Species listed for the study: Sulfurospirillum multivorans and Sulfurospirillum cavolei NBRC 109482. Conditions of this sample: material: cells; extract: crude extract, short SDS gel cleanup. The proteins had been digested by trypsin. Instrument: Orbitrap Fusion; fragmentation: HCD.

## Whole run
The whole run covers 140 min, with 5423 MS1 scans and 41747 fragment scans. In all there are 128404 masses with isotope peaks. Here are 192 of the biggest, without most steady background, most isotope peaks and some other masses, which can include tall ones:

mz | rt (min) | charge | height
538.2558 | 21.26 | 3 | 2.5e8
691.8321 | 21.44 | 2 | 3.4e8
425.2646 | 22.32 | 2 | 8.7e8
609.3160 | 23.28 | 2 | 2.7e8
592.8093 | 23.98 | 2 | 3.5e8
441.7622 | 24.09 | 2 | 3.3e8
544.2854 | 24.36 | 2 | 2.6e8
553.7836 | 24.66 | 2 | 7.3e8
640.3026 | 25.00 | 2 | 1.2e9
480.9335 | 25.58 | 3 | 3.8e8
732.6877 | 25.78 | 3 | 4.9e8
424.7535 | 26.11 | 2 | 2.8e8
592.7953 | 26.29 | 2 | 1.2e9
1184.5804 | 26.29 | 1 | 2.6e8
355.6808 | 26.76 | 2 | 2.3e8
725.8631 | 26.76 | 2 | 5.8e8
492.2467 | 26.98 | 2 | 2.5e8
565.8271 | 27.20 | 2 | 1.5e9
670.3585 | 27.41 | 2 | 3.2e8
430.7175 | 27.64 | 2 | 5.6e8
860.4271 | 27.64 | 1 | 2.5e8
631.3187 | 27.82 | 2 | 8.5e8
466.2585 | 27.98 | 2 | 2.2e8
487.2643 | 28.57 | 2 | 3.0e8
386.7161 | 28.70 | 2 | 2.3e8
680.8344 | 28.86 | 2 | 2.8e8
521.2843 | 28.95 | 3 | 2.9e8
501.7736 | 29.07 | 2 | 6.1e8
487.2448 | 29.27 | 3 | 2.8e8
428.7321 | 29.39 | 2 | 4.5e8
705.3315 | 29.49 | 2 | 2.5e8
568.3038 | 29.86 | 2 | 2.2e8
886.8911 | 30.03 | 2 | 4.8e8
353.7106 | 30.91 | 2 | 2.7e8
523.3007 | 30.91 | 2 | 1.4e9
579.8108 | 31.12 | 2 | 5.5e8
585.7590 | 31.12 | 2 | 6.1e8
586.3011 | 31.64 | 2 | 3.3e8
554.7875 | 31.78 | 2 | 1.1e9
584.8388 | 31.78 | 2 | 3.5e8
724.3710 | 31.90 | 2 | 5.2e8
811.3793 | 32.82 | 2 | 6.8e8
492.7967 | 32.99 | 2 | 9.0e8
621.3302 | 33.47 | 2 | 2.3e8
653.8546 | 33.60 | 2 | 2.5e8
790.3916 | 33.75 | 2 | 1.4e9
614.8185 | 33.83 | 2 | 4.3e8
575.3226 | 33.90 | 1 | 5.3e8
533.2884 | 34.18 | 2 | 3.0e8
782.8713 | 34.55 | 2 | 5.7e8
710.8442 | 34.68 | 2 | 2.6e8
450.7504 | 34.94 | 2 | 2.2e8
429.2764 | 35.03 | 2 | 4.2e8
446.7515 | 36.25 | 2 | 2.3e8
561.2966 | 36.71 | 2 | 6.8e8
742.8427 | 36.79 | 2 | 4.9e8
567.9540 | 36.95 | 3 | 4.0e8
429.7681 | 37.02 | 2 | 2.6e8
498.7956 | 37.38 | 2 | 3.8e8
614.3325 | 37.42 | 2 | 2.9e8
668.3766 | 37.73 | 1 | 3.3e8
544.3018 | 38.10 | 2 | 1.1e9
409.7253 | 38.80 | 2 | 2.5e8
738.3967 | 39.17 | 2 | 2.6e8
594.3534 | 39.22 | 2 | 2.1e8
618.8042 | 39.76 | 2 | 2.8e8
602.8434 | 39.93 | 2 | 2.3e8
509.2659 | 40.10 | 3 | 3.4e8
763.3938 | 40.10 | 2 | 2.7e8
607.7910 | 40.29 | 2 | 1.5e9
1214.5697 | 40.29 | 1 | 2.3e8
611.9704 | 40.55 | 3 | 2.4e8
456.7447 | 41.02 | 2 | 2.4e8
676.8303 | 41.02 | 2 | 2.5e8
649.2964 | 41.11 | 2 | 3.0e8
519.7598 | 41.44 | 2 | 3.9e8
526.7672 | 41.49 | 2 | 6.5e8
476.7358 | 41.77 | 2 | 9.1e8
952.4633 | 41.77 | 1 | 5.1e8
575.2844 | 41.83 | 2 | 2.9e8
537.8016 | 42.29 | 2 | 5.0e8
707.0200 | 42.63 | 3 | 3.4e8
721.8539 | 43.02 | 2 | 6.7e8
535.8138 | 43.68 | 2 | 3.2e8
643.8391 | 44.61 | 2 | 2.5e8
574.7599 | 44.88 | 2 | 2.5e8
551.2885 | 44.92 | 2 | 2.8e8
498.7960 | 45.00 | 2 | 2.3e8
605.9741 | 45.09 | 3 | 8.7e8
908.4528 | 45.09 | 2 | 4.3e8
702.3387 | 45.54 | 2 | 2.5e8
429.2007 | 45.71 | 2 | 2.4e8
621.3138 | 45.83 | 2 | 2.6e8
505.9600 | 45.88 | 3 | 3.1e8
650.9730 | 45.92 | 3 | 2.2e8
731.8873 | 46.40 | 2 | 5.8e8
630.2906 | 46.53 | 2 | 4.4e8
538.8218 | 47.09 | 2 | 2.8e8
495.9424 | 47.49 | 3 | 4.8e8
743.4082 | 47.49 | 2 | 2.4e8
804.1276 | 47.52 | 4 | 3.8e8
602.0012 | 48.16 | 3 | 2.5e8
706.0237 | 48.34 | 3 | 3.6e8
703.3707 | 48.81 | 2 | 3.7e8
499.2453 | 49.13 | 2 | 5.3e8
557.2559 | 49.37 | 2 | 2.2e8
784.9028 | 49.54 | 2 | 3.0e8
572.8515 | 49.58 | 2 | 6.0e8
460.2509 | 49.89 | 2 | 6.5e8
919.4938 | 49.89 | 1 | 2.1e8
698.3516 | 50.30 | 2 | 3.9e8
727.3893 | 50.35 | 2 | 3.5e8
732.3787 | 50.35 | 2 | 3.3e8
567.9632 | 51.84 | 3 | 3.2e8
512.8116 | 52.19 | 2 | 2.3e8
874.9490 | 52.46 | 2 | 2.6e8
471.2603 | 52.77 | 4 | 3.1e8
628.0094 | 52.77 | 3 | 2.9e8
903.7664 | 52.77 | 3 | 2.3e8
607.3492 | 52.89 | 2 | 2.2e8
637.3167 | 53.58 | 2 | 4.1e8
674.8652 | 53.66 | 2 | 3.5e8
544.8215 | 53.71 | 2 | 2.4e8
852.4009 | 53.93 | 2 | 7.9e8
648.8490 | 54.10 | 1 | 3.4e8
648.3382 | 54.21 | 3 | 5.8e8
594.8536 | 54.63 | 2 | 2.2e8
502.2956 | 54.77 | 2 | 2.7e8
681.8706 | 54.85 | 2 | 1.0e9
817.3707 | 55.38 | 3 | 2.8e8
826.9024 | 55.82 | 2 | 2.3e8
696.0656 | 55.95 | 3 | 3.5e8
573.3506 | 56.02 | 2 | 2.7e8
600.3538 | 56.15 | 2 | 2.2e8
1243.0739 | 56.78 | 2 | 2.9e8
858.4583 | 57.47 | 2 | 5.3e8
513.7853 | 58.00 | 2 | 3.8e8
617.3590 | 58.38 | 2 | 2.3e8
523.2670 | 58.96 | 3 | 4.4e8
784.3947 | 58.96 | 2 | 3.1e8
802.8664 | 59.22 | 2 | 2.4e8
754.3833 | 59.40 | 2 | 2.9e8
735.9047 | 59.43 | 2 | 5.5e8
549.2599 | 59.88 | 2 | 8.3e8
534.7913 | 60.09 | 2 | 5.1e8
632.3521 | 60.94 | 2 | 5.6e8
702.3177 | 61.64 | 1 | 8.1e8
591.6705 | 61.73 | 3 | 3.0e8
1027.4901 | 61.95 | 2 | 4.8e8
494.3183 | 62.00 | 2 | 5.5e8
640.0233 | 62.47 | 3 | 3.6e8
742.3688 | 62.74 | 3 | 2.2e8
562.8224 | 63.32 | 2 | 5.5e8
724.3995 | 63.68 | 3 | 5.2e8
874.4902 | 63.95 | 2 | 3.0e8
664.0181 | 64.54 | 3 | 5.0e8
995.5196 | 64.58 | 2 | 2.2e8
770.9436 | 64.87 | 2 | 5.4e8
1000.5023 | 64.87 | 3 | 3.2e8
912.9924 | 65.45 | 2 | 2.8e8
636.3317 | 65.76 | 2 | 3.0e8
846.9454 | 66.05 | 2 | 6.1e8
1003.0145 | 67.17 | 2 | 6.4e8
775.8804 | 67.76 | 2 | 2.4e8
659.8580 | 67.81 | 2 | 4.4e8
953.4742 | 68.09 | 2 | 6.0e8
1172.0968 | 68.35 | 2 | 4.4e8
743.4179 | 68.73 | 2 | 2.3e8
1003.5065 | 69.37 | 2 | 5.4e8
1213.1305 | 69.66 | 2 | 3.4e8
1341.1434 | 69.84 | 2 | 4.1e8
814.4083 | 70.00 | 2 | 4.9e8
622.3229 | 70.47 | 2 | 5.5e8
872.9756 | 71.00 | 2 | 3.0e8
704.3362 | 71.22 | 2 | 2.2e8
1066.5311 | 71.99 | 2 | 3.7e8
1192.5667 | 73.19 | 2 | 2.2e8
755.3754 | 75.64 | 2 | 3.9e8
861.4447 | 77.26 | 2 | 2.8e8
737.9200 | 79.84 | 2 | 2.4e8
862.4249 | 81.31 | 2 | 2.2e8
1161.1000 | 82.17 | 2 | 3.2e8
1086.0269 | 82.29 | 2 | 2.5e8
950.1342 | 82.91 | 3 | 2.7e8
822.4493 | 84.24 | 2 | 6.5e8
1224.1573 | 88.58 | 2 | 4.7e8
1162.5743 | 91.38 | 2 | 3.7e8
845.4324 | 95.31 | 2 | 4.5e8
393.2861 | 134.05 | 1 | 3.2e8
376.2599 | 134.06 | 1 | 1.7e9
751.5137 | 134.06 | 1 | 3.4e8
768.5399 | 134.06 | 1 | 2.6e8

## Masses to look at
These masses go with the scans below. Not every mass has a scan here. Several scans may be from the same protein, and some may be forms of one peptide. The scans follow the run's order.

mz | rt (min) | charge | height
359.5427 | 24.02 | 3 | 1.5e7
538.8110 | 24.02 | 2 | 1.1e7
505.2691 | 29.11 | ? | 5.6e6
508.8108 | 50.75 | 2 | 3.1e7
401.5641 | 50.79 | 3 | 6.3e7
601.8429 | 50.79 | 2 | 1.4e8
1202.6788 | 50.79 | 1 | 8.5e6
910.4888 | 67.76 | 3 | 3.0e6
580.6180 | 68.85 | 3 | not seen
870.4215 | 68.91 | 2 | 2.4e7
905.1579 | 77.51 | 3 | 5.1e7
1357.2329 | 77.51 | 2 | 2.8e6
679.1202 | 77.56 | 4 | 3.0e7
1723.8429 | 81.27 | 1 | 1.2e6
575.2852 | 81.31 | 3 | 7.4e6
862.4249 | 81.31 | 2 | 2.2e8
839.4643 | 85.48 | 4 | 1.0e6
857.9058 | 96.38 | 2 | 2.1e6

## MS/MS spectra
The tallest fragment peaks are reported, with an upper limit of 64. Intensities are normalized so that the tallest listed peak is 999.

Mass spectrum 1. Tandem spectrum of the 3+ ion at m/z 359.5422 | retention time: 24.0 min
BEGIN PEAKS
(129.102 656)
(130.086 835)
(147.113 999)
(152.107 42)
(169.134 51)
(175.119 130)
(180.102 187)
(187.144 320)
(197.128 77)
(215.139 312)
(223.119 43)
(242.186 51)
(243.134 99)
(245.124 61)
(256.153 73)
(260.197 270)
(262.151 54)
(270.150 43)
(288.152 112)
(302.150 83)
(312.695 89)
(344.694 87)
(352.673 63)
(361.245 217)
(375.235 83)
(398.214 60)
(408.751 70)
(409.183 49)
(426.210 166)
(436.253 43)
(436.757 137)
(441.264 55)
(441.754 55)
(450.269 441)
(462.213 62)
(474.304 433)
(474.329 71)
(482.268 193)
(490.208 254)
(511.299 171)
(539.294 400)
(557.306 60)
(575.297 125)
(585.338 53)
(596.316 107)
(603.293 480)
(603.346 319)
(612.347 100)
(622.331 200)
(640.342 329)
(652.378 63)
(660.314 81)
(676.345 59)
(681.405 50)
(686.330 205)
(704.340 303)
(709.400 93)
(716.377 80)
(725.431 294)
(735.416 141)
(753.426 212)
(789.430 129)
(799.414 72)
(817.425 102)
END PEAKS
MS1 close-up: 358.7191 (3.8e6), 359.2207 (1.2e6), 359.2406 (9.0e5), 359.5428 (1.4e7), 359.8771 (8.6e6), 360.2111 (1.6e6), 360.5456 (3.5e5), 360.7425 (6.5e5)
Fragment ions: 147.113 [y1]; 130.086 [y1-NH3]; 129.102 [y1-H2O]; 603.293 [b5]; 450.269 [y8-CH4SO^2]; 539.294 [b5-CH4SO]; 260.197 [y2]; 490.208 [internal-M(ox)RGE]; 361.245 [y3]; 753.426 [b7-CH4SO]; 482.268 [y8^2]; 789.430 [a7]; 575.297 [a5]; 817.425 [b7]; 302.150 [b5^2]; 716.377 [b6]; 197.128 [b2-CH4SO]; 799.414 [b7-H2O]; 474.329 [y4]; 408.751 [y7^2]; 652.378 [b6-CH4SO]; 242.186 [y2-H2O]
Proposed peptides:
1) LM(ox)RGEITIK [near certain]

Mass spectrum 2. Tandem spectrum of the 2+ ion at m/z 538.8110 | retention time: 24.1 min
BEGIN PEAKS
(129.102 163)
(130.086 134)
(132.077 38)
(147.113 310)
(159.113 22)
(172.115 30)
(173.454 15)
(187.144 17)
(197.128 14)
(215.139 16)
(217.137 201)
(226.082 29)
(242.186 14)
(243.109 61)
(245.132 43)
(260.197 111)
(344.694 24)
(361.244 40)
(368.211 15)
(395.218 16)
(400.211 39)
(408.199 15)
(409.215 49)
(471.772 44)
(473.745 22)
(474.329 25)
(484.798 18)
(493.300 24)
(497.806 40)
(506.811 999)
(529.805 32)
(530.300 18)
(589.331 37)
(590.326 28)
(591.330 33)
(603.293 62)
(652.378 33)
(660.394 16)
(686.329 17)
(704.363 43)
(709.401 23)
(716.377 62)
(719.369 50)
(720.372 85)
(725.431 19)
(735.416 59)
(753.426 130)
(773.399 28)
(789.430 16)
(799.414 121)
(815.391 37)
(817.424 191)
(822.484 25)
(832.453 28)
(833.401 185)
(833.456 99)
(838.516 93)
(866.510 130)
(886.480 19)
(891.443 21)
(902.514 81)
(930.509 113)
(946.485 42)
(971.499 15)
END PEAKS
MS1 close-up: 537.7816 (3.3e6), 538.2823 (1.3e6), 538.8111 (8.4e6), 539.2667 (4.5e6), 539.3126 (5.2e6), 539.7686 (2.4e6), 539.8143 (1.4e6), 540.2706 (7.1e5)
Same neutral mass as scan 1, in a different charge state and at about the same time. The peaks in common include scan 1's b5, b6, b7, y1, y2, y3 and y4.
Fragment ions: 506.811 [precursor-CH4SO^2]; 147.113 [y1]; 817.424 [b7]; 129.102 [y1-H2O]; 130.086 [y1-NH3]; 753.426 [b7-CH4SO]; 866.510 [b8-CH4SO]; 799.414 [b7-H2O]; 930.509 [b8]; 260.197 [y2]; 902.514 [a8]; 603.293 [b5]; 716.377 [b6]; 409.215 [b7^2]; 361.244 [y3]; 400.211 [b7-H2O^2]; 652.378 [b6-CH4SO]; 529.805 [precursor-H2O^2]; 474.329 [y4]; 530.300 [precursor-NH3^2]; 660.394 [y6]; 789.430 [a7]; 242.186 [y2-H2O]; 197.128 [b2-CH4SO]
Proposed peptides:
1) LM(ox)RGEITIK [near certain]

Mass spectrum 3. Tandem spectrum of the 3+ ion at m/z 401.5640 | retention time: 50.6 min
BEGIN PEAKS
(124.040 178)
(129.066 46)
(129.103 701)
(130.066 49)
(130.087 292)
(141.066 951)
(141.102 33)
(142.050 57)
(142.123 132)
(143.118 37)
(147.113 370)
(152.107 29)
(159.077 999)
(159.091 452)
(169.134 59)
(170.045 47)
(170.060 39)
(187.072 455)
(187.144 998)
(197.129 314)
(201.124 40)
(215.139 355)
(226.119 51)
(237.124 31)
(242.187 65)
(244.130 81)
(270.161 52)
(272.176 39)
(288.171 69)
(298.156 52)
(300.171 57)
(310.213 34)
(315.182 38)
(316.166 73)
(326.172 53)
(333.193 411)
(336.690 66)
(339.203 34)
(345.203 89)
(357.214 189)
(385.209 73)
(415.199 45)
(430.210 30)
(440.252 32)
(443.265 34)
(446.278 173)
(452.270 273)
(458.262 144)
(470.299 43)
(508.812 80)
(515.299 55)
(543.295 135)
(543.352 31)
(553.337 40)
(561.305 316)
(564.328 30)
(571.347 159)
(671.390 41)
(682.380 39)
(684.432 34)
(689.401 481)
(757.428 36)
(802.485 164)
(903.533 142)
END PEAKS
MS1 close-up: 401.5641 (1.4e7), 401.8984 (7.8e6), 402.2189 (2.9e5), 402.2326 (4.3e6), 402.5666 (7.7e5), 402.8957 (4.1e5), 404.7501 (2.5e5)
Fragment ions: 159.077 [a2]; 187.144 [internal-IT-CO]; 129.103 [y1-H2O]; 689.401 [y5]; 187.072 [b2]; 159.091 [Imm-W]; 333.193 [y2]; 147.113 [y1]; 215.139 [internal-IT]; 561.305 [y4]; 197.129 [internal-IT-H2O]; 130.087 [y1-NH3]; 452.270 [y7^2]; 357.214 [internal-IKD]; 446.278 [y3]; 802.485 [y6]; 458.262 [internal-TIKD]; 903.533 [y7]; 543.295 [y4-H2O]; 345.203 [y5^2]; 244.130 [internal-KD]; 508.812 [y8^2]; 316.166 [y2-NH3]; 336.690 [y5-NH3^2]; 242.187 [internal-IK]; 300.171 [internal-IW]; 415.199 [internal-DIW]; 470.299 [internal-IKDI]; 671.390 [y5-H2O]; 272.176 [internal-IW-CO]; 315.182 [y2-H2O]; 443.265 [y7-H2O^2]; 564.328 [y9-H2O^2]
Proposed peptides:
1) GEITIKDIWK [near certain]

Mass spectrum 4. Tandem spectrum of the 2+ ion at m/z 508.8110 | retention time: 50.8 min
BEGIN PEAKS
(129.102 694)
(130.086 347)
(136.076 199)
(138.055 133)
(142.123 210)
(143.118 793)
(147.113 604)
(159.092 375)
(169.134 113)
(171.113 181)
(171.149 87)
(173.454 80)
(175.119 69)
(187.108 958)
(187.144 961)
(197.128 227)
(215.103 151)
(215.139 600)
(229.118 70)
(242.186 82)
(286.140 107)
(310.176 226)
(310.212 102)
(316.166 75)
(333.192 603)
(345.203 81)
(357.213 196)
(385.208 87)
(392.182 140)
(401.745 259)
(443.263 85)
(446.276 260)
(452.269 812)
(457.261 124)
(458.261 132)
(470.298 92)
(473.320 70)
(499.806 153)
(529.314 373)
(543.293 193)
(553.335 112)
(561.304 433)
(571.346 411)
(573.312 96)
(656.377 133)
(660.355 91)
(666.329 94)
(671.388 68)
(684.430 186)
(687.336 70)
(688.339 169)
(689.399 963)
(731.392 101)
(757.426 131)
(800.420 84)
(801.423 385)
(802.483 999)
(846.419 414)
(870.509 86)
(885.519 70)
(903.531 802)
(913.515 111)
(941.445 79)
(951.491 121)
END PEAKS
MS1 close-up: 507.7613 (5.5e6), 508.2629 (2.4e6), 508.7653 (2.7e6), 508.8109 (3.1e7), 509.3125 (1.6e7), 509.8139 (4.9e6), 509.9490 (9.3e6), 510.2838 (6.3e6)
Against scan 3, the neutral mass is about 186.06 Da lighter. Recurring here: scan 3's y2, y3, y4, y5, y5^2, y6, y7 and y7^2.
Fragment ions: 802.483 [y6]; 689.399 [y5]; 187.144 [a2]; 452.269 [y7^2]; 903.531 [y7]; 129.102 [y1-H2O]; 147.113 [y1]; 333.192 [y2]; 215.139 [b2]; 561.304 [y4]; 571.346 [b5]; 159.092 [Imm-W]; 130.086 [y1-NH3]; 446.276 [y3]; 401.745 [y6^2]; 197.128 [b2-H2O]; 357.213 [internal-IKD]; 543.293 [y4-H2O]; 684.430 [b6]; 499.806 [precursor-H2O^2]; 458.261 [internal-TIKD]; 553.335 [b5-H2O]; 310.212 [b3-H2O]; 470.298 [internal-IKDI]; 870.509 [b7]; 443.263 [y7-H2O^2]; 242.186 [internal-IK]; 345.203 [y5^2]; 316.166 [y2-NH3]; 885.519 [y7-H2O]; 229.118 [internal-DI]; 671.388 [y5-H2O]
Proposed peptides:
1) ITIKDIWK [near certain]

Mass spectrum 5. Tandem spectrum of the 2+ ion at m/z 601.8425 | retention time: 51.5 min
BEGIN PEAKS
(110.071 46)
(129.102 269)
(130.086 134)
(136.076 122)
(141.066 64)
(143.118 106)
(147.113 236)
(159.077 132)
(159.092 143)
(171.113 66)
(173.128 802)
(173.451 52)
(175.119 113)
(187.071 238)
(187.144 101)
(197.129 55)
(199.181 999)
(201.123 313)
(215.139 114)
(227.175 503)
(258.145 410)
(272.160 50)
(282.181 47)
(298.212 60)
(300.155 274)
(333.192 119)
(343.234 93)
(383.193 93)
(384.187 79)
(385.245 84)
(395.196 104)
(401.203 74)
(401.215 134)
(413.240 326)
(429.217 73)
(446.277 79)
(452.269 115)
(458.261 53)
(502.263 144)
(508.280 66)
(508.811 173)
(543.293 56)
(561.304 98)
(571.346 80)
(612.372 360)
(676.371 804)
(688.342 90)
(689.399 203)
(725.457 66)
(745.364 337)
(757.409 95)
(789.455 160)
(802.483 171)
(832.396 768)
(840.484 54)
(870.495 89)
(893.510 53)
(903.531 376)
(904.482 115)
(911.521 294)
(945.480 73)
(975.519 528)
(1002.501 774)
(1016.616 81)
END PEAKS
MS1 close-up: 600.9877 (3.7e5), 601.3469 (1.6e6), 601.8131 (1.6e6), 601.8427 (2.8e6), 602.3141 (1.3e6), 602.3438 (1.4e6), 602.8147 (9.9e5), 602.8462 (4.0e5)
Same neutral mass as scan 3, in a different charge state. The peaks in common include scan 3's y2, y3, y4, y5, y6, y7, y7^2 and y8^2.
Fragment ions: 903.531 [y7]; 300.155 [b3]; 129.102 [y1-H2O]; 187.071 [b2]; 147.113 [y1]; 689.399 [y5]; 508.811 [y8^2]; 802.483 [y6]; 159.092 [Imm-W]; 130.086 [y1-NH3]; 159.077 [a2]; 333.192 [y2]; 452.269 [y7^2]; 561.304 [y4]; 757.409 [b7]; 383.193 [b4-H2O]; 343.234 [internal-TIK]; 870.495 [b8]; 1016.616 [y8]; 446.277 [y3]; 401.203 [b4]; 543.293 [y4-H2O]; 272.160 [a3]
Proposed peptides:
1) GEITIKDIWK [near certain]
Likely co-fragmented peptide: SIGLSGWTPER, charge 2, m/z 601.81; its peaks: 175.119 [y1]; 201.123 [b2]; 258.145 [b3]; 401.215 [y3]; 458.261 [b5]; 502.263 [y4]; 688.342 [y5]; 745.364 [y6]; 832.396 [y7]; 945.480 [y8]; 1002.501 [y9]

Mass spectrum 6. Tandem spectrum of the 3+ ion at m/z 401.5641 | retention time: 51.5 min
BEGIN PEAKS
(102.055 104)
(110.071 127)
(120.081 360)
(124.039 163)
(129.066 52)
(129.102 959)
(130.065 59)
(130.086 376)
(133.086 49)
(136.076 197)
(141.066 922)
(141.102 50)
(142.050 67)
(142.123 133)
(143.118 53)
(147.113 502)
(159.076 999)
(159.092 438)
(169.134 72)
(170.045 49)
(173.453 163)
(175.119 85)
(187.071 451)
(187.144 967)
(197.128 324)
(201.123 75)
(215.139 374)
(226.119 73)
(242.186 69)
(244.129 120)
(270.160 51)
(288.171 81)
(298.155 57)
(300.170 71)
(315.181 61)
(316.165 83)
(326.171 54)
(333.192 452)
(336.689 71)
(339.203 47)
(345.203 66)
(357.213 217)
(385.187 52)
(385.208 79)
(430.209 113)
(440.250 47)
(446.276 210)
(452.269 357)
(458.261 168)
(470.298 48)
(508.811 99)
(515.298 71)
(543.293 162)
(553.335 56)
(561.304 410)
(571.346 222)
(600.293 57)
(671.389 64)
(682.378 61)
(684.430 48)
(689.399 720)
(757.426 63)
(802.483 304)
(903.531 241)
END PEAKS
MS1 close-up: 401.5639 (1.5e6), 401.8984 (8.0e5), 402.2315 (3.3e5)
The same neutral mass as scan 5, at another charge and at about the same time. Recurring here: scan 5's y2, y3, y4, y5, y6, y7, y7^2 and y8^2.
Fragment ions: 159.076 [a2]; 187.144 [internal-IT-CO]; 129.102 [y1-H2O]; 689.399 [y5]; 147.113 [y1]; 333.192 [y2]; 187.071 [b2]; 159.092 [Imm-W]; 561.304 [y4]; 130.086 [y1-NH3]; 215.139 [internal-IT]; 452.269 [y7^2]; 197.128 [internal-IT-H2O]; 802.483 [y6]; 903.531 [y7]; 357.213 [internal-IKD]; 446.276 [y3]; 458.261 [internal-TIKD]; 543.293 [y4-H2O]; 244.129 [internal-KD]; 102.055 [Imm-E]; 508.811 [y8^2]; 316.165 [y2-NH3]; 300.170 [internal-IW]; 336.689 [y5-NH3^2]; 242.186 [internal-IK]; 345.203 [y5^2]; 671.389 [y5-H2O]; 315.181 [y2-H2O]; 470.298 [internal-IKDI]
Proposed peptides:
1) GEITIKDIWK [near certain]

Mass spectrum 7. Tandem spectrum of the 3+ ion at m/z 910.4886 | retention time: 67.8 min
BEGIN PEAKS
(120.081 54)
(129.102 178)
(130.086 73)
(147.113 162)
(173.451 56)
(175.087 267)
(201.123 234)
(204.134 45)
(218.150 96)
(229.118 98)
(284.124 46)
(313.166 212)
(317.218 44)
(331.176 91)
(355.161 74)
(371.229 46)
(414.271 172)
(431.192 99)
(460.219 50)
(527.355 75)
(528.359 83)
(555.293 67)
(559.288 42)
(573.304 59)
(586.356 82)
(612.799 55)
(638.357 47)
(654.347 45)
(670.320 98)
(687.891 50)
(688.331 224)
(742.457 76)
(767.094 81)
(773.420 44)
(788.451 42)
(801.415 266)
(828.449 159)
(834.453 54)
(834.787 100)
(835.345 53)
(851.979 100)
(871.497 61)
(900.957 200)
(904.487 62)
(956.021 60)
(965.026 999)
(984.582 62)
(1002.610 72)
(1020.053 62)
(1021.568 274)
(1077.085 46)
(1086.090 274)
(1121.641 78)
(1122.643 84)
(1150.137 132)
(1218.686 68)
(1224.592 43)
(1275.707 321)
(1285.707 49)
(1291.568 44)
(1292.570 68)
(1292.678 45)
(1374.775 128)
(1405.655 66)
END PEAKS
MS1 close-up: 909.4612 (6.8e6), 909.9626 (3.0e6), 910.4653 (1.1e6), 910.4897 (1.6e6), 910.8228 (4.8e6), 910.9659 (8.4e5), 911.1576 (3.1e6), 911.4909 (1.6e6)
Fragment ions: 965.026 [y19^2]; 1275.707 [y12]; 1021.568 [y20^2]; 1086.090 [y21^2]; 801.415 [b6]; 201.123 [a2]; 688.331 [b5]; 129.102 [y1-H2O]; 147.113 [y1]; 1150.137 [y22^2]; 1374.775 [y13]; 851.979 [y17^2]; 834.787 [y23^3 13C]; 431.192 [b3]; 229.118 [b2]; 670.320 [b5-H2O]; 218.150 [y2]; 331.176 [internal-W(ox)K]; 586.356 [y6]; 767.094 [y22^3]; 742.457 [y7]; 355.161 [internal-PEGA]; 130.086 [y1-NH3]; 1002.610 [y9]; 1218.686 [y11]; 904.487 [precursor-H2O^3]; 956.021 [y19-H2O^2]; 573.304 [internal-IW(ox)KE]; 612.799 [b11-H2O^2]; 834.453 [y23^3]; 120.081 [Imm-F]; 460.219 [internal-W(ox)KE]; 687.891 [y13^2]; 638.357 [y12^2]; 371.229 [internal-KEL]; 1077.085 [y21-H2O^2]; 284.124 [internal-PEG]; 773.420 [a6]; 1224.592 [b11-H2O]; 559.288 [b4]
Proposed peptides:
1) DIW(ox)KELPEGASLVGSEFIRPSALAK [very likely]

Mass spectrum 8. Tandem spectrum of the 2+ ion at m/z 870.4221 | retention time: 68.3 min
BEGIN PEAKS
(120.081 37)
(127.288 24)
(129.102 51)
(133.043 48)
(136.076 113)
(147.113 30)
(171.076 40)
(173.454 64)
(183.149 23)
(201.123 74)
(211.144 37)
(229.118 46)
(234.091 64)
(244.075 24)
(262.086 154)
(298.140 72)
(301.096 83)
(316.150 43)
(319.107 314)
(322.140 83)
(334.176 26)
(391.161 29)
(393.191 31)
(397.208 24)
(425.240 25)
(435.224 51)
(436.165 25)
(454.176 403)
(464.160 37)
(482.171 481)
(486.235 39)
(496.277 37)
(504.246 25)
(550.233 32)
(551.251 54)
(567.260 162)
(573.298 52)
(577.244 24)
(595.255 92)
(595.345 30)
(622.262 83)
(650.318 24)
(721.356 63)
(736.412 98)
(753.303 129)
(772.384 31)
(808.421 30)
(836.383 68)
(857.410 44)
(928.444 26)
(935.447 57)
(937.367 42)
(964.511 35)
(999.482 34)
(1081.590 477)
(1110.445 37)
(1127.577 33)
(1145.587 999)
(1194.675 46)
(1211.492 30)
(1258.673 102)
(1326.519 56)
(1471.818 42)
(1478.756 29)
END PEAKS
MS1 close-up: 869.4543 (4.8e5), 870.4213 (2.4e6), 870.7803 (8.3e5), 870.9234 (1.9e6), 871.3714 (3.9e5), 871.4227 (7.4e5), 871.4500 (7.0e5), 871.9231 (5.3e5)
Fragment ions: 1145.587 [y11]; 482.171 [b4]; 1081.590 [y11-CH4SO]; 454.176 [a4]; 319.107 [b3]; 567.260 [a5]; 262.086 [b2]; 136.076 [Imm-Y]; 1258.673 [y12]; 595.255 [b5]; 322.140 [internal-TGY]; 301.096 [b3-H2O]; 201.123 [y2-NH3]; 836.383 [y8]; 234.091 [a2]; 721.356 [y7]; 935.447 [y9]; 551.251 [y5]; 573.298 [y11^2]; 435.224 [internal-TGYI]; 129.102 [y1-H2O]; 133.043 [a1]; 1194.675 [y12-CH4SO]; 464.160 [b4-H2O]; 496.277 [internal-PLVDA]; 211.144 [internal-IP]; 1127.577 [y11-H2O]; 772.384 [y8-CH4SO]; 595.345 [internal-PLVDAV]; 147.113 [y1]; 1478.756 [y14]; 334.176 [internal-GYI]; 425.240 [internal-PLVD]; 577.244 [b5-H2O]; 244.075 [b2-H2O]; 650.318 [y6]; 183.149 [internal-IP-CO]
Proposed peptides:
1) C(cam)TGYIPLVDAVM(ox)DAAK [near certain]

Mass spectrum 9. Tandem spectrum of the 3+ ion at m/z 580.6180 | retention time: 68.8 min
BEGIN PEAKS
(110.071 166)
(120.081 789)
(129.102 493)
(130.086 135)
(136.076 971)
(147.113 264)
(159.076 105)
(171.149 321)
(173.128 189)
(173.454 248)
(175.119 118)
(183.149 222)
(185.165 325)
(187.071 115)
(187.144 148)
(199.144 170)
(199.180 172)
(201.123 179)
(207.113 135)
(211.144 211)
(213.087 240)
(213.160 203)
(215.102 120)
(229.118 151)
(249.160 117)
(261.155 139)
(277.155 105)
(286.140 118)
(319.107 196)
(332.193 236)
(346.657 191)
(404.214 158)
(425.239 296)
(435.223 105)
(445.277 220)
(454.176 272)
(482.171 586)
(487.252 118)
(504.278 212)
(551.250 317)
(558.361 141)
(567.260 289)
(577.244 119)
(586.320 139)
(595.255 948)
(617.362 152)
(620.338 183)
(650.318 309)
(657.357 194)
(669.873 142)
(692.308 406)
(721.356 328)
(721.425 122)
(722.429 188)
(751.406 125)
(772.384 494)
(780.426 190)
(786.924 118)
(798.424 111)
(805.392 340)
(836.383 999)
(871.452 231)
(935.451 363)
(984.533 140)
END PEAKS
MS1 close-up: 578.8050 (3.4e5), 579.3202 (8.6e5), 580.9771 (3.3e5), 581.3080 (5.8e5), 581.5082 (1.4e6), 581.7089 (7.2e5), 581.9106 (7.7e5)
Same neutral mass as scan 8, in a different charge state. Shared peaks include scan 8's b4, b5, y1, y5, y6, y7, y8 and y9.
Fragment ions: 836.383 [y8]; 136.076 [Imm-Y]; 595.255 [b5]; 482.171 [b4]; 772.384 [y8-CH4SO]; 129.102 [y1-H2O]; 692.308 [b6]; 935.451 [y9]; 805.392 [b7]; 721.356 [y7]; 185.165 [internal-LV-CO]; 551.250 [y5]; 650.318 [y6]; 425.239 [internal-PLVD]; 567.260 [a5]; 454.176 [a4]; 147.113 [y1]; 871.452 [y9-CH4SO]; 183.149 [internal-IP-CO]; 211.144 [internal-IP]; 213.160 [internal-LV]; 319.107 [b3]; 657.357 [y7-CH4SO]; 201.123 [y2-NH3]; 404.214 [y4]; 984.533 [y10-CH4SO]; 586.320 [y6-CH4SO]; 130.086 [y1-NH3]; 215.102 [internal-VD]; 577.244 [b5-H2O]; 487.252 [y5-CH4SO]; 286.140 [internal-VDA]; 249.160 [internal-YI-CO]; 187.071 [internal-DA]; 159.076 [internal-TG]; 277.155 [internal-YI]; 435.223 [internal-TGYI]
Proposed peptides:
1) C(cam)TGYIPLVDAVM(ox)DAAK [near certain]
Likely co-fragmented peptide: VVETILDSSAYLIANK, charge 3, m/z 579.32; its peaks: 199.144 [b2]; 261.155 [y2]; 332.193 [y3]; 445.277 [y4]; 558.361 [y5]; 721.425 [y6]

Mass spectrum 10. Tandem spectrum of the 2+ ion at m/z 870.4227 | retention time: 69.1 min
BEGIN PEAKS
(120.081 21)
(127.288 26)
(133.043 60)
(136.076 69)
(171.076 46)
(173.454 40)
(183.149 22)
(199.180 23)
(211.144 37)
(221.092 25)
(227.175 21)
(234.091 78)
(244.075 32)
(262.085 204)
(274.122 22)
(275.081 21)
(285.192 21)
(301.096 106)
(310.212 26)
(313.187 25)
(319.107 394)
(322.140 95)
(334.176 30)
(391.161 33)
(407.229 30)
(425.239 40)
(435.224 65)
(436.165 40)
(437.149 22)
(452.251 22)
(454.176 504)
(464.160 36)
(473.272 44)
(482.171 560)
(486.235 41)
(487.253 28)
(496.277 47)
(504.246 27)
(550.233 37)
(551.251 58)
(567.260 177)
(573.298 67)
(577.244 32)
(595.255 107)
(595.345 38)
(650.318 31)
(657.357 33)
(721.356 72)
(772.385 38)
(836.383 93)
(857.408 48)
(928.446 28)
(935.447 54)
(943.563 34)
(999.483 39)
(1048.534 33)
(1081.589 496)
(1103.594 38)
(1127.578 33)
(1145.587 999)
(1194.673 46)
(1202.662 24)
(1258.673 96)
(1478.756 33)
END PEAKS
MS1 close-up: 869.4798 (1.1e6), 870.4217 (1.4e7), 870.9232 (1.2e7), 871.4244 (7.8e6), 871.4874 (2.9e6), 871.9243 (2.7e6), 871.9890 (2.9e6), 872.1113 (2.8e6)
Same precursor as scan 8. Recurring here: that scan's y6, y7, y8, y9, y11, y11^2, y12 and y14.
Fragment ions: 1145.587 [y11]; 482.171 [b4]; 454.176 [a4]; 1081.589 [y11-CH4SO]; 319.107 [b3]; 262.085 [b2]; 567.260 [a5]; 595.255 [b5]; 301.096 [b3-H2O]; 1258.673 [y12]; 322.140 [internal-TGY]; 836.383 [y8]; 234.091 [a2]; 721.356 [y7]; 136.076 [Imm-Y]; 573.298 [y11^2]; 435.224 [internal-TGYI]; 133.043 [a1]; 551.251 [y5]; 935.447 [y9]; 496.277 [internal-PLVDA]; 1194.673 [y12-CH4SO]; 425.239 [internal-PLVD]; 595.345 [internal-PLVDAV]; 772.385 [y8-CH4SO]; 211.144 [internal-IP]; 464.160 [b4-H2O]; 1127.578 [y11-H2O]; 1478.756 [y14]; 1048.534 [y10]; 657.357 [y7-CH4SO]; 577.244 [b5-H2O]; 244.075 [b2-H2O]; 650.318 [y6]; 334.176 [internal-GYI]; 487.253 [y5-CH4SO]; 310.212 [internal-PLV]; 221.092 [internal-GY]; 183.149 [internal-IP-CO]
Proposed peptides:
1) C(cam)TGYIPLVDAVM(ox)DAAK [near certain]

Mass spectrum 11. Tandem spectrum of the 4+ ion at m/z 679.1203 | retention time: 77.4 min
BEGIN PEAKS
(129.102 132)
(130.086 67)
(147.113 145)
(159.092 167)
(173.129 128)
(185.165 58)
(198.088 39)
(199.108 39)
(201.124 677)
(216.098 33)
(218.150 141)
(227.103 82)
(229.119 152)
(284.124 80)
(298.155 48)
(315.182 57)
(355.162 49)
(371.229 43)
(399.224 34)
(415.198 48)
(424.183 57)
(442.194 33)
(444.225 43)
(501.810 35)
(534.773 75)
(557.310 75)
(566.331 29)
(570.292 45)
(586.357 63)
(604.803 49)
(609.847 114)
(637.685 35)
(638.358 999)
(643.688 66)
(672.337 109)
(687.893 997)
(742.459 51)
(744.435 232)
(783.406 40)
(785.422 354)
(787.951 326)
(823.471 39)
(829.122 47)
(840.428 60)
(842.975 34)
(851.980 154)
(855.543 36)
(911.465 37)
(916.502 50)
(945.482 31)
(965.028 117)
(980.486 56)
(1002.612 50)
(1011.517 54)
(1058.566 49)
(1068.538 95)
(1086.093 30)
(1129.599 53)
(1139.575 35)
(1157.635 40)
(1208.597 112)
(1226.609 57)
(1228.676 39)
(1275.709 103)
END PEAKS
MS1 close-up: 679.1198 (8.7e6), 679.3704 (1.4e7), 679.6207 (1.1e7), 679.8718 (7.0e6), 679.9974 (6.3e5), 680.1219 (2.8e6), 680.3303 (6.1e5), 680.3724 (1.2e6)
Compared with scan 7, this peptide measures about 15.99 Da lighter. Shared peaks include that scan's y7, y9, y12, y12^2, y13^2, y17^2, y19^2 and y21^2. Shifted by that mass, divided by the ion's charge: scan 7's b3 to 415.198, b5 to 672.337, b6 to 785.422, y23^3 to 829.122.
Fragment ions: 638.358 [y12^2]; 687.893 [y13^2]; 201.124 [a2]; 785.422 [b6]; 787.951 [y15^2]; 744.435 [y14^2]; 159.092 [Imm-W]; 851.980 [y17^2]; 229.119 [b2]; 147.113 [y1]; 218.150 [y2]; 129.102 [y1-H2O]; 965.028 [y19^2]; 609.847 [y11^2]; 1208.597 [b11-H2O]; 672.337 [b5]; 1275.709 [y12]; 1068.538 [b9]; 227.103 [internal-PE]; 284.124 [internal-PEG]; 534.773 [b9^2]; 557.310 [internal-IWKE]; 130.086 [y1-NH3]; 643.688 [y19^3]; 586.357 [y6]; 1226.609 [b11]; 315.182 [internal-WK]; 1011.517 [b8]; 742.459 [y7]; 1002.612 [y9]; 916.502 [y18^2]; 355.162 [internal-PEGA]; 604.803 [b11-H2O^2]; 415.198 [b3]; 829.122 [y23^3]; 570.292 [b10^2]; 444.225 [internal-WKE]; 371.229 [internal-KEL]; 198.088 [internal-GAS-H2O]; 199.108 [internal-PE-CO]; 823.471 [y16^2]; 855.543 [y8]; 501.810 [y9^2]; 1139.575 [b10]; 842.975 [y17-H2O^2]; 442.194 [internal-PEGAS]; 216.098 [internal-GAS]; 1086.093 [y21^2]; 566.331 [y10^2]
Proposed peptides:
1) DIWKELPEGASLVGSEFIRPSALAK [near certain]

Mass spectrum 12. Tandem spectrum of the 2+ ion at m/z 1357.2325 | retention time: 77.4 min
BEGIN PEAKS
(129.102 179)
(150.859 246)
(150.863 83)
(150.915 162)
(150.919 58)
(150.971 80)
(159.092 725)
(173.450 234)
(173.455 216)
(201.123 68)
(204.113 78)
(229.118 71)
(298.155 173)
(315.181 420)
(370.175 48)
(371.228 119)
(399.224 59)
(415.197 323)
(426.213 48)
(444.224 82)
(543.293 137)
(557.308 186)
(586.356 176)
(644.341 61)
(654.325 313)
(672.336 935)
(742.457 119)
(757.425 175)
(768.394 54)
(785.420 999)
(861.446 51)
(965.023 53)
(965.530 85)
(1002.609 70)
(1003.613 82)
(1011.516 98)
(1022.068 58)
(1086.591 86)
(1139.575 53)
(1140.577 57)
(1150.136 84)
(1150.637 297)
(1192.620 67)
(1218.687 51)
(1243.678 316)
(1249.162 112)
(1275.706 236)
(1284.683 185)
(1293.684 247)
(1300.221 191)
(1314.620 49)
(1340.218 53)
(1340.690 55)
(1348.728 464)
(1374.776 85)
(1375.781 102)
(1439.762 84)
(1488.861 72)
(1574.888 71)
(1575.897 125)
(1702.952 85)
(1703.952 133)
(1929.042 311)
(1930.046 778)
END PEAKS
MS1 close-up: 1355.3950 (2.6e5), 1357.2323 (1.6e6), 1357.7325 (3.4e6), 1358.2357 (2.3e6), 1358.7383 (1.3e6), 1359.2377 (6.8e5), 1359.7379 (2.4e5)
Same neutral mass as scan 11, at another charge and at about the same time. Recurring here: scan 11's b6, b8, b10, y6, y7, y9, y12 and y19^2.
Fragment ions: 785.420 [b6]; 672.336 [b5]; 159.092 [Imm-W]; 1348.728 [precursor-NH3^2]; 315.181 [internal-WK]; 415.197 [b3]; 654.325 [b5-H2O]; 1929.042 [y19]; 1275.706 [y12]; 557.308 [internal-IWKE]; 129.102 [y1-H2O]; 586.356 [y6]; 757.425 [a6]; 543.293 [b4]; 1703.952 [y17 13C]; 1575.897 [y15 13C]; 742.457 [y7]; 371.228 [internal-KEL]; 1375.781 [y13 13C]; 1011.516 [b8]; 1702.952 [y17]; 1374.776 [y13]; 965.530 [y19^2 13C]; 1150.136 [y22^2]; 444.224 [internal-WKE]; 1003.613 [y9 13C]; 1574.888 [y15]; 229.118 [b2]; 1002.609 [y9]; 201.123 [a2]; 644.341 [a5]; 1140.577 [b10 13C]; 768.394 [b6-NH3]; 1139.575 [b10]; 965.023 [y19^2]; 1218.687 [y11]; 426.213 [internal-WKE-H2O]
Proposed peptides:
1) DIWKELPEGASLVGSEFIRPSALAK [near certain]

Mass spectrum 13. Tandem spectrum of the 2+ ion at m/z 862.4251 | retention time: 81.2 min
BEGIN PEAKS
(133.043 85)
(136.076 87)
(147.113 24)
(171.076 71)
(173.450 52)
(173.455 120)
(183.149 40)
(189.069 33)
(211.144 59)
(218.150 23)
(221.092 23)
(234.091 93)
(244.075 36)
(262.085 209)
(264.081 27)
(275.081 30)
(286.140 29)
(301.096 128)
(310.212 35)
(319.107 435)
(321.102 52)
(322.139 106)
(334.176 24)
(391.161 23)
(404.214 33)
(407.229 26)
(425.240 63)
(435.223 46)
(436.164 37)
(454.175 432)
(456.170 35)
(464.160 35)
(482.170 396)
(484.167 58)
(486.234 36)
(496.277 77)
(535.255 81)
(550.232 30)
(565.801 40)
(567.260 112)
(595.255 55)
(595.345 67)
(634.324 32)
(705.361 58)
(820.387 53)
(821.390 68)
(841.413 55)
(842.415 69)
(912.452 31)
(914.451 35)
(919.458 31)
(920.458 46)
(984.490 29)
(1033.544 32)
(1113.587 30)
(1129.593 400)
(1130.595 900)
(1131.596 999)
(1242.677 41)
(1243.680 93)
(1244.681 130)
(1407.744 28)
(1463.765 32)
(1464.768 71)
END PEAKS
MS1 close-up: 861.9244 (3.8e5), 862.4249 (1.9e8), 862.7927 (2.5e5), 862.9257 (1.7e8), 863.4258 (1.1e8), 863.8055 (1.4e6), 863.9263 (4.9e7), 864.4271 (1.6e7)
Against scan 8, this peptide measures about 15.99 Da lighter. The peaks in common include that scan's b2, b3, b4, b5 and y1. Shifted by that mass: scan 8's y5 to 535.255, y6 to 634.324, y7 to 705.361, y8 to 820.387, y9 to 919.458.
Fragment ions: 319.107 [b3]; 454.175 [a4]; 1129.593 [y11]; 482.170 [b4]; 262.085 [b2]; 301.096 [b3-H2O]; 567.260 [a5]; 322.139 [internal-TGY]; 234.091 [a2]; 136.076 [Imm-Y]; 133.043 [a1]; 535.255 [y5]; 496.277 [internal-PLVDA]; 595.345 [internal-PLVDAV]; 425.240 [internal-PLVD]; 705.361 [y7]; 595.255 [b5]; 820.387 [y8]; 435.223 [internal-TGYI]; 1242.677 [y12]; 244.075 [b2-H2O]; 310.212 [internal-PLV]; 464.160 [b4-H2O]; 404.214 [y4]; 634.324 [y6]; 919.458 [y9]; 286.140 [internal-VDA]; 147.113 [y1]; 334.176 [internal-GYI]; 218.150 [y2]
Proposed peptides:
1) C(cam)TGYIPLVDAVMDAAK [near certain]

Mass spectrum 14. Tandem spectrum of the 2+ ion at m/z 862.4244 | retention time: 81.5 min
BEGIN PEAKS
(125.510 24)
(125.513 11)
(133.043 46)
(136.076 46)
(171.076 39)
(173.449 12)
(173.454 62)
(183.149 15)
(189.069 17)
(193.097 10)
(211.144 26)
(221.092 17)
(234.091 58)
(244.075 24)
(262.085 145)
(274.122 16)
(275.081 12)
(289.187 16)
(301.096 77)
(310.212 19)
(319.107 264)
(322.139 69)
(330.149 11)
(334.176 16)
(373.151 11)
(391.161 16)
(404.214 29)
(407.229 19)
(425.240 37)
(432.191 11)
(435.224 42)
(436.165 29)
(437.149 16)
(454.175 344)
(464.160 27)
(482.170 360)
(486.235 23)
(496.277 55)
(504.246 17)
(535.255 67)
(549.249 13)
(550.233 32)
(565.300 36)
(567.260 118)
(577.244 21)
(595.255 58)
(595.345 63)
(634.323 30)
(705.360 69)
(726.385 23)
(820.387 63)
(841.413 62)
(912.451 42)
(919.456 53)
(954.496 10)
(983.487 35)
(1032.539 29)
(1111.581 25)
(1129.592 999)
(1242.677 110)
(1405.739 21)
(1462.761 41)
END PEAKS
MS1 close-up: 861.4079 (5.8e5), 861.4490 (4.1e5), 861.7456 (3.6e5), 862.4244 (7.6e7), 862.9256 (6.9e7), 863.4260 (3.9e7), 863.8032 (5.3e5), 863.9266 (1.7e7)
Same precursor as scan 13 and at about the same time. The peaks in common include that scan's y4, y5, y6, y7, y8, y9, y11 and y12.
Fragment ions: 1129.592 [y11]; 482.170 [b4]; 454.175 [a4]; 319.107 [b3]; 262.085 [b2]; 567.260 [a5]; 1242.677 [y12]; 301.096 [b3-H2O]; 322.139 [internal-TGY]; 705.360 [y7]; 535.255 [y5]; 820.387 [y8]; 595.345 [internal-PLVDAV]; 595.255 [b5]; 234.091 [a2]; 496.277 [internal-PLVDA]; 919.456 [y9]; 136.076 [Imm-Y]; 133.043 [a1]; 435.224 [internal-TGYI]; 1462.761 [y14]; 425.240 [internal-PLVD]; 565.300 [y11^2]; 634.323 [y6]; 1032.539 [y10]; 404.214 [y4]; 464.160 [b4-H2O]; 211.144 [internal-IP]; 1111.581 [y11-H2O]; 244.075 [b2-H2O]; 577.244 [b5-H2O]; 1405.739 [y13]; 310.212 [internal-PLV]; 221.092 [internal-GY]; 289.187 [y3]; 334.176 [internal-GYI]; 183.149 [internal-IP-CO]; 193.097 [internal-GY-CO]
Proposed peptides:
1) C(cam)TGYIPLVDAVMDAAK [near certain]

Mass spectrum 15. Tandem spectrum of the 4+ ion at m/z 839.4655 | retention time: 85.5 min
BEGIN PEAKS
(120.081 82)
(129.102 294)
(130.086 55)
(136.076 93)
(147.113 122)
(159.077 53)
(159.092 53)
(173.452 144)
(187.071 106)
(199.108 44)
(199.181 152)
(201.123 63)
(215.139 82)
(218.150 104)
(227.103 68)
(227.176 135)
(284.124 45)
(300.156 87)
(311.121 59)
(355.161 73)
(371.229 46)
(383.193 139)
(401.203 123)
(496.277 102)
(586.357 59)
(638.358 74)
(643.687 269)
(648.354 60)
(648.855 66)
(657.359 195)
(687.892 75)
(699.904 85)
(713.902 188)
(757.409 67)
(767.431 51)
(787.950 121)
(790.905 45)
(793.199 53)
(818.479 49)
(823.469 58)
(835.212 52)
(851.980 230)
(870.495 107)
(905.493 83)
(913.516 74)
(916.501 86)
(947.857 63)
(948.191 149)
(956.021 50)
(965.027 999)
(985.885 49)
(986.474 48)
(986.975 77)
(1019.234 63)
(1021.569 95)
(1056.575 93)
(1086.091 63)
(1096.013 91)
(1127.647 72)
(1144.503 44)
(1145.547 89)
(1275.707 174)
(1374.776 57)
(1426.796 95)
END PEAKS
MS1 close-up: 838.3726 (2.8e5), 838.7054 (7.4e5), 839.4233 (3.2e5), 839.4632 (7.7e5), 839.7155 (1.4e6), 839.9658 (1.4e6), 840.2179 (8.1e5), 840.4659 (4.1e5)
Relative to scan 11, the neutral mass is about 641.38 Da heavier. Shared peaks include scan 11's y13^2, y15^2, y16^2, y17^2, y18^2, y19^2, y19^3 and y21^2. Moved by the same mass: scan 11's b2 to 870.495 (b8 here), b3 to 1056.575 (b9 here), b6 to 1426.796 (b12 here).
Fragment ions: 965.027 [y19^2]; 129.102 [y1-H2O]; 643.687 [y19^3]; 851.980 [y17^2]; 657.359 [b11^2]; 713.902 [b12^2]; 1275.707 [y12]; 948.191 [y26^3 13C]; 383.193 [b4-H2O]; 401.203 [b4]; 147.113 [y1]; 787.950 [y15^2]; 870.495 [b8]; 187.071 [b2]; 218.150 [y2]; 496.277 [b5-H2O]; 1021.569 [y20^2]; 1426.796 [b12]; 1056.575 [b9]; 300.156 [b3]; 916.501 [y18^2]; 215.139 [internal-IT]; 120.081 [Imm-F]; 687.892 [y13^2]; 638.358 [y12^2]; 355.161 [internal-PEGA]; 227.103 [internal-PE]; 757.409 [b7]; 648.855 [b11-H2O^2 13C]; 1019.234 [y28^3]; 947.857 [y26^3]; 201.123 [y2-NH3]; 1086.091 [y21^2]; 648.354 [b11-H2O^2]; 586.357 [y6]; 823.469 [y16^2]; 1374.776 [y13]; 130.086 [y1-NH3]; 159.077 [a2]; 159.092 [Imm-W]; 835.212 [precursor-NH3^4]; 956.021 [y19-H2O^2]; 371.229 [internal-KEL]; 284.124 [internal-PEG]; 199.108 [internal-PE-CO]
Proposed peptides:
1) GEITIKDIWKELPEGASLVGSEFIRPSALAK [near certain]

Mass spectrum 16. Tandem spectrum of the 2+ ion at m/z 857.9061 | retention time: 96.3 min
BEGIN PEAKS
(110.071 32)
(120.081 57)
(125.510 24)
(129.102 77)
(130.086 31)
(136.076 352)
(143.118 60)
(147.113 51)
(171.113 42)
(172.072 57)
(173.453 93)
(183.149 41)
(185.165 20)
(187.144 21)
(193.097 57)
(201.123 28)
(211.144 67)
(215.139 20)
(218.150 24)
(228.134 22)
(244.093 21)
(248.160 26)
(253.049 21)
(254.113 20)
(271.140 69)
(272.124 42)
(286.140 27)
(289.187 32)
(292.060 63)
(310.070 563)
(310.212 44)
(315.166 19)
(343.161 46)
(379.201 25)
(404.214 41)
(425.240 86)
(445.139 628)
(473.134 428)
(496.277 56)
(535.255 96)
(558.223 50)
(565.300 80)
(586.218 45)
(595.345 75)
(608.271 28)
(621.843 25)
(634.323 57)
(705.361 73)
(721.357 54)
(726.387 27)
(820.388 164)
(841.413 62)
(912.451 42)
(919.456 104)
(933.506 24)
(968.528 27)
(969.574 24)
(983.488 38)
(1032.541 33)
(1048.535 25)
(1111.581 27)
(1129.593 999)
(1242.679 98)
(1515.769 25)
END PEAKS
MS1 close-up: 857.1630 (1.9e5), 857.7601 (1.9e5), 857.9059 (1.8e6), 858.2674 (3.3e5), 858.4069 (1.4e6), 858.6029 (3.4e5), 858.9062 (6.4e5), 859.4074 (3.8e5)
Relative to scan 14, this peptide measures about 9.04 Da lighter. The peaks in common include that scan's y6, y7, y8, y9, y10, y11, y11^2 and y12. Shifted by that mass: that scan's b2 to 253.049, b3 to 310.070, b4 to 473.134, b5 to 586.218.
Fragment ions: 1129.593 [y11]; 445.139 [a4]; 310.070 [b3]; 473.134 [b4]; 136.076 [Imm-Y]; 820.388 [y8]; 919.456 [y9]; 1242.679 [y12]; 535.255 [y5]; 425.240 [internal-PLVD]; 565.300 [y11^2]; 129.102 [y1-H2O]; 595.345 [internal-PLVDAV]; 705.361 [y7]; 211.144 [internal-IP]; 292.060 [b3-H2O]; 143.118 [internal-AV-CO]; 634.323 [y6]; 496.277 [internal-PLVDA]; 147.113 [y1]; 558.223 [a5]; 586.218 [b5]; 310.212 [internal-PLV]; 171.113 [internal-AV]; 404.214 [y4]; 183.149 [internal-IP-CO]; 1032.541 [y10]; 289.187 [y3]; 130.086 [y1-NH3]; 201.123 [y2-NH3]; 1111.581 [y11-H2O]; 286.140 [internal-VDA]; 621.843 [y12^2]; 218.150 [y2]; 253.049 [b2]
Proposed peptides:
1) C(triox)TGYIPLVDAVMDAAK [very likely]

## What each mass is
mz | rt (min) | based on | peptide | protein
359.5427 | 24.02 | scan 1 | LM(ox)RGEITIK | Aldehyde oxidoreductase (A0AA86AMD8)
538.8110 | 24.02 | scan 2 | LM(ox)RGEITIK | Aldehyde oxidoreductase (A0AA86AMD8)
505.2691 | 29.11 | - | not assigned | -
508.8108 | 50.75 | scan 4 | ITIKDIWK | Aldehyde oxidoreductase (A0AA86AMD8)
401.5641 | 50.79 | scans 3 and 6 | GEITIKDIWK | Aldehyde oxidoreductase (A0AA86AMD8)
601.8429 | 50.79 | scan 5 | GEITIKDIWK | Aldehyde oxidoreductase (A0AA86AMD8)
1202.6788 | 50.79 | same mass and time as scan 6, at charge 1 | GEITIKDIWK | Aldehyde oxidoreductase (A0AA86AMD8)
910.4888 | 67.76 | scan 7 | DIW(ox)KELPEGASLVGSEFIRPSALAK | Aldehyde oxidoreductase (A0AA86AMD8)
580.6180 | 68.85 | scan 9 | C(cam)TGYIPLVDAVM(ox)DAAK | Aldehyde oxidoreductase (A0AA86AMD8)
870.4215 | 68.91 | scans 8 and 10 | C(cam)TGYIPLVDAVM(ox)DAAK | Aldehyde oxidoreductase (A0AA86AMD8)
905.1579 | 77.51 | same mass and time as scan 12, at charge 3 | DIWKELPEGASLVGSEFIRPSALAK | Aldehyde oxidoreductase (A0AA86AMD8)
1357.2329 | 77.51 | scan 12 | DIWKELPEGASLVGSEFIRPSALAK | Aldehyde oxidoreductase (A0AA86AMD8)
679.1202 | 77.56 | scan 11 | DIWKELPEGASLVGSEFIRPSALAK | Aldehyde oxidoreductase (A0AA86AMD8)
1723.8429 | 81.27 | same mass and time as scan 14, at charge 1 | C(cam)TGYIPLVDAVMDAAK | Aldehyde oxidoreductase (A0AA86AMD8)
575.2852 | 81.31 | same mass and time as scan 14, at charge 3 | C(cam)TGYIPLVDAVMDAAK | Aldehyde oxidoreductase (A0AA86AMD8)
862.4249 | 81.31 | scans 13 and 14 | C(cam)TGYIPLVDAVMDAAK | Aldehyde oxidoreductase (A0AA86AMD8)
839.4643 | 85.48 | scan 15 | GEITIKDIWKELPEGASLVGSEFIRPSALAK | Aldehyde oxidoreductase (A0AA86AMD8)
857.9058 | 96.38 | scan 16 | C(triox)TGYIPLVDAVMDAAK | Aldehyde oxidoreductase (A0AA86AMD8)

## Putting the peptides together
- Scans 1, 2, 3, 4, 5, 6, 7, 8, 9, 10, 11, 12, 13, 14, 15 and 16: 6 peptides of Aldehyde oxidoreductase (SMUL_2101, A0AA86AMD8). These scans cover residues 139-188 of its 906 residues.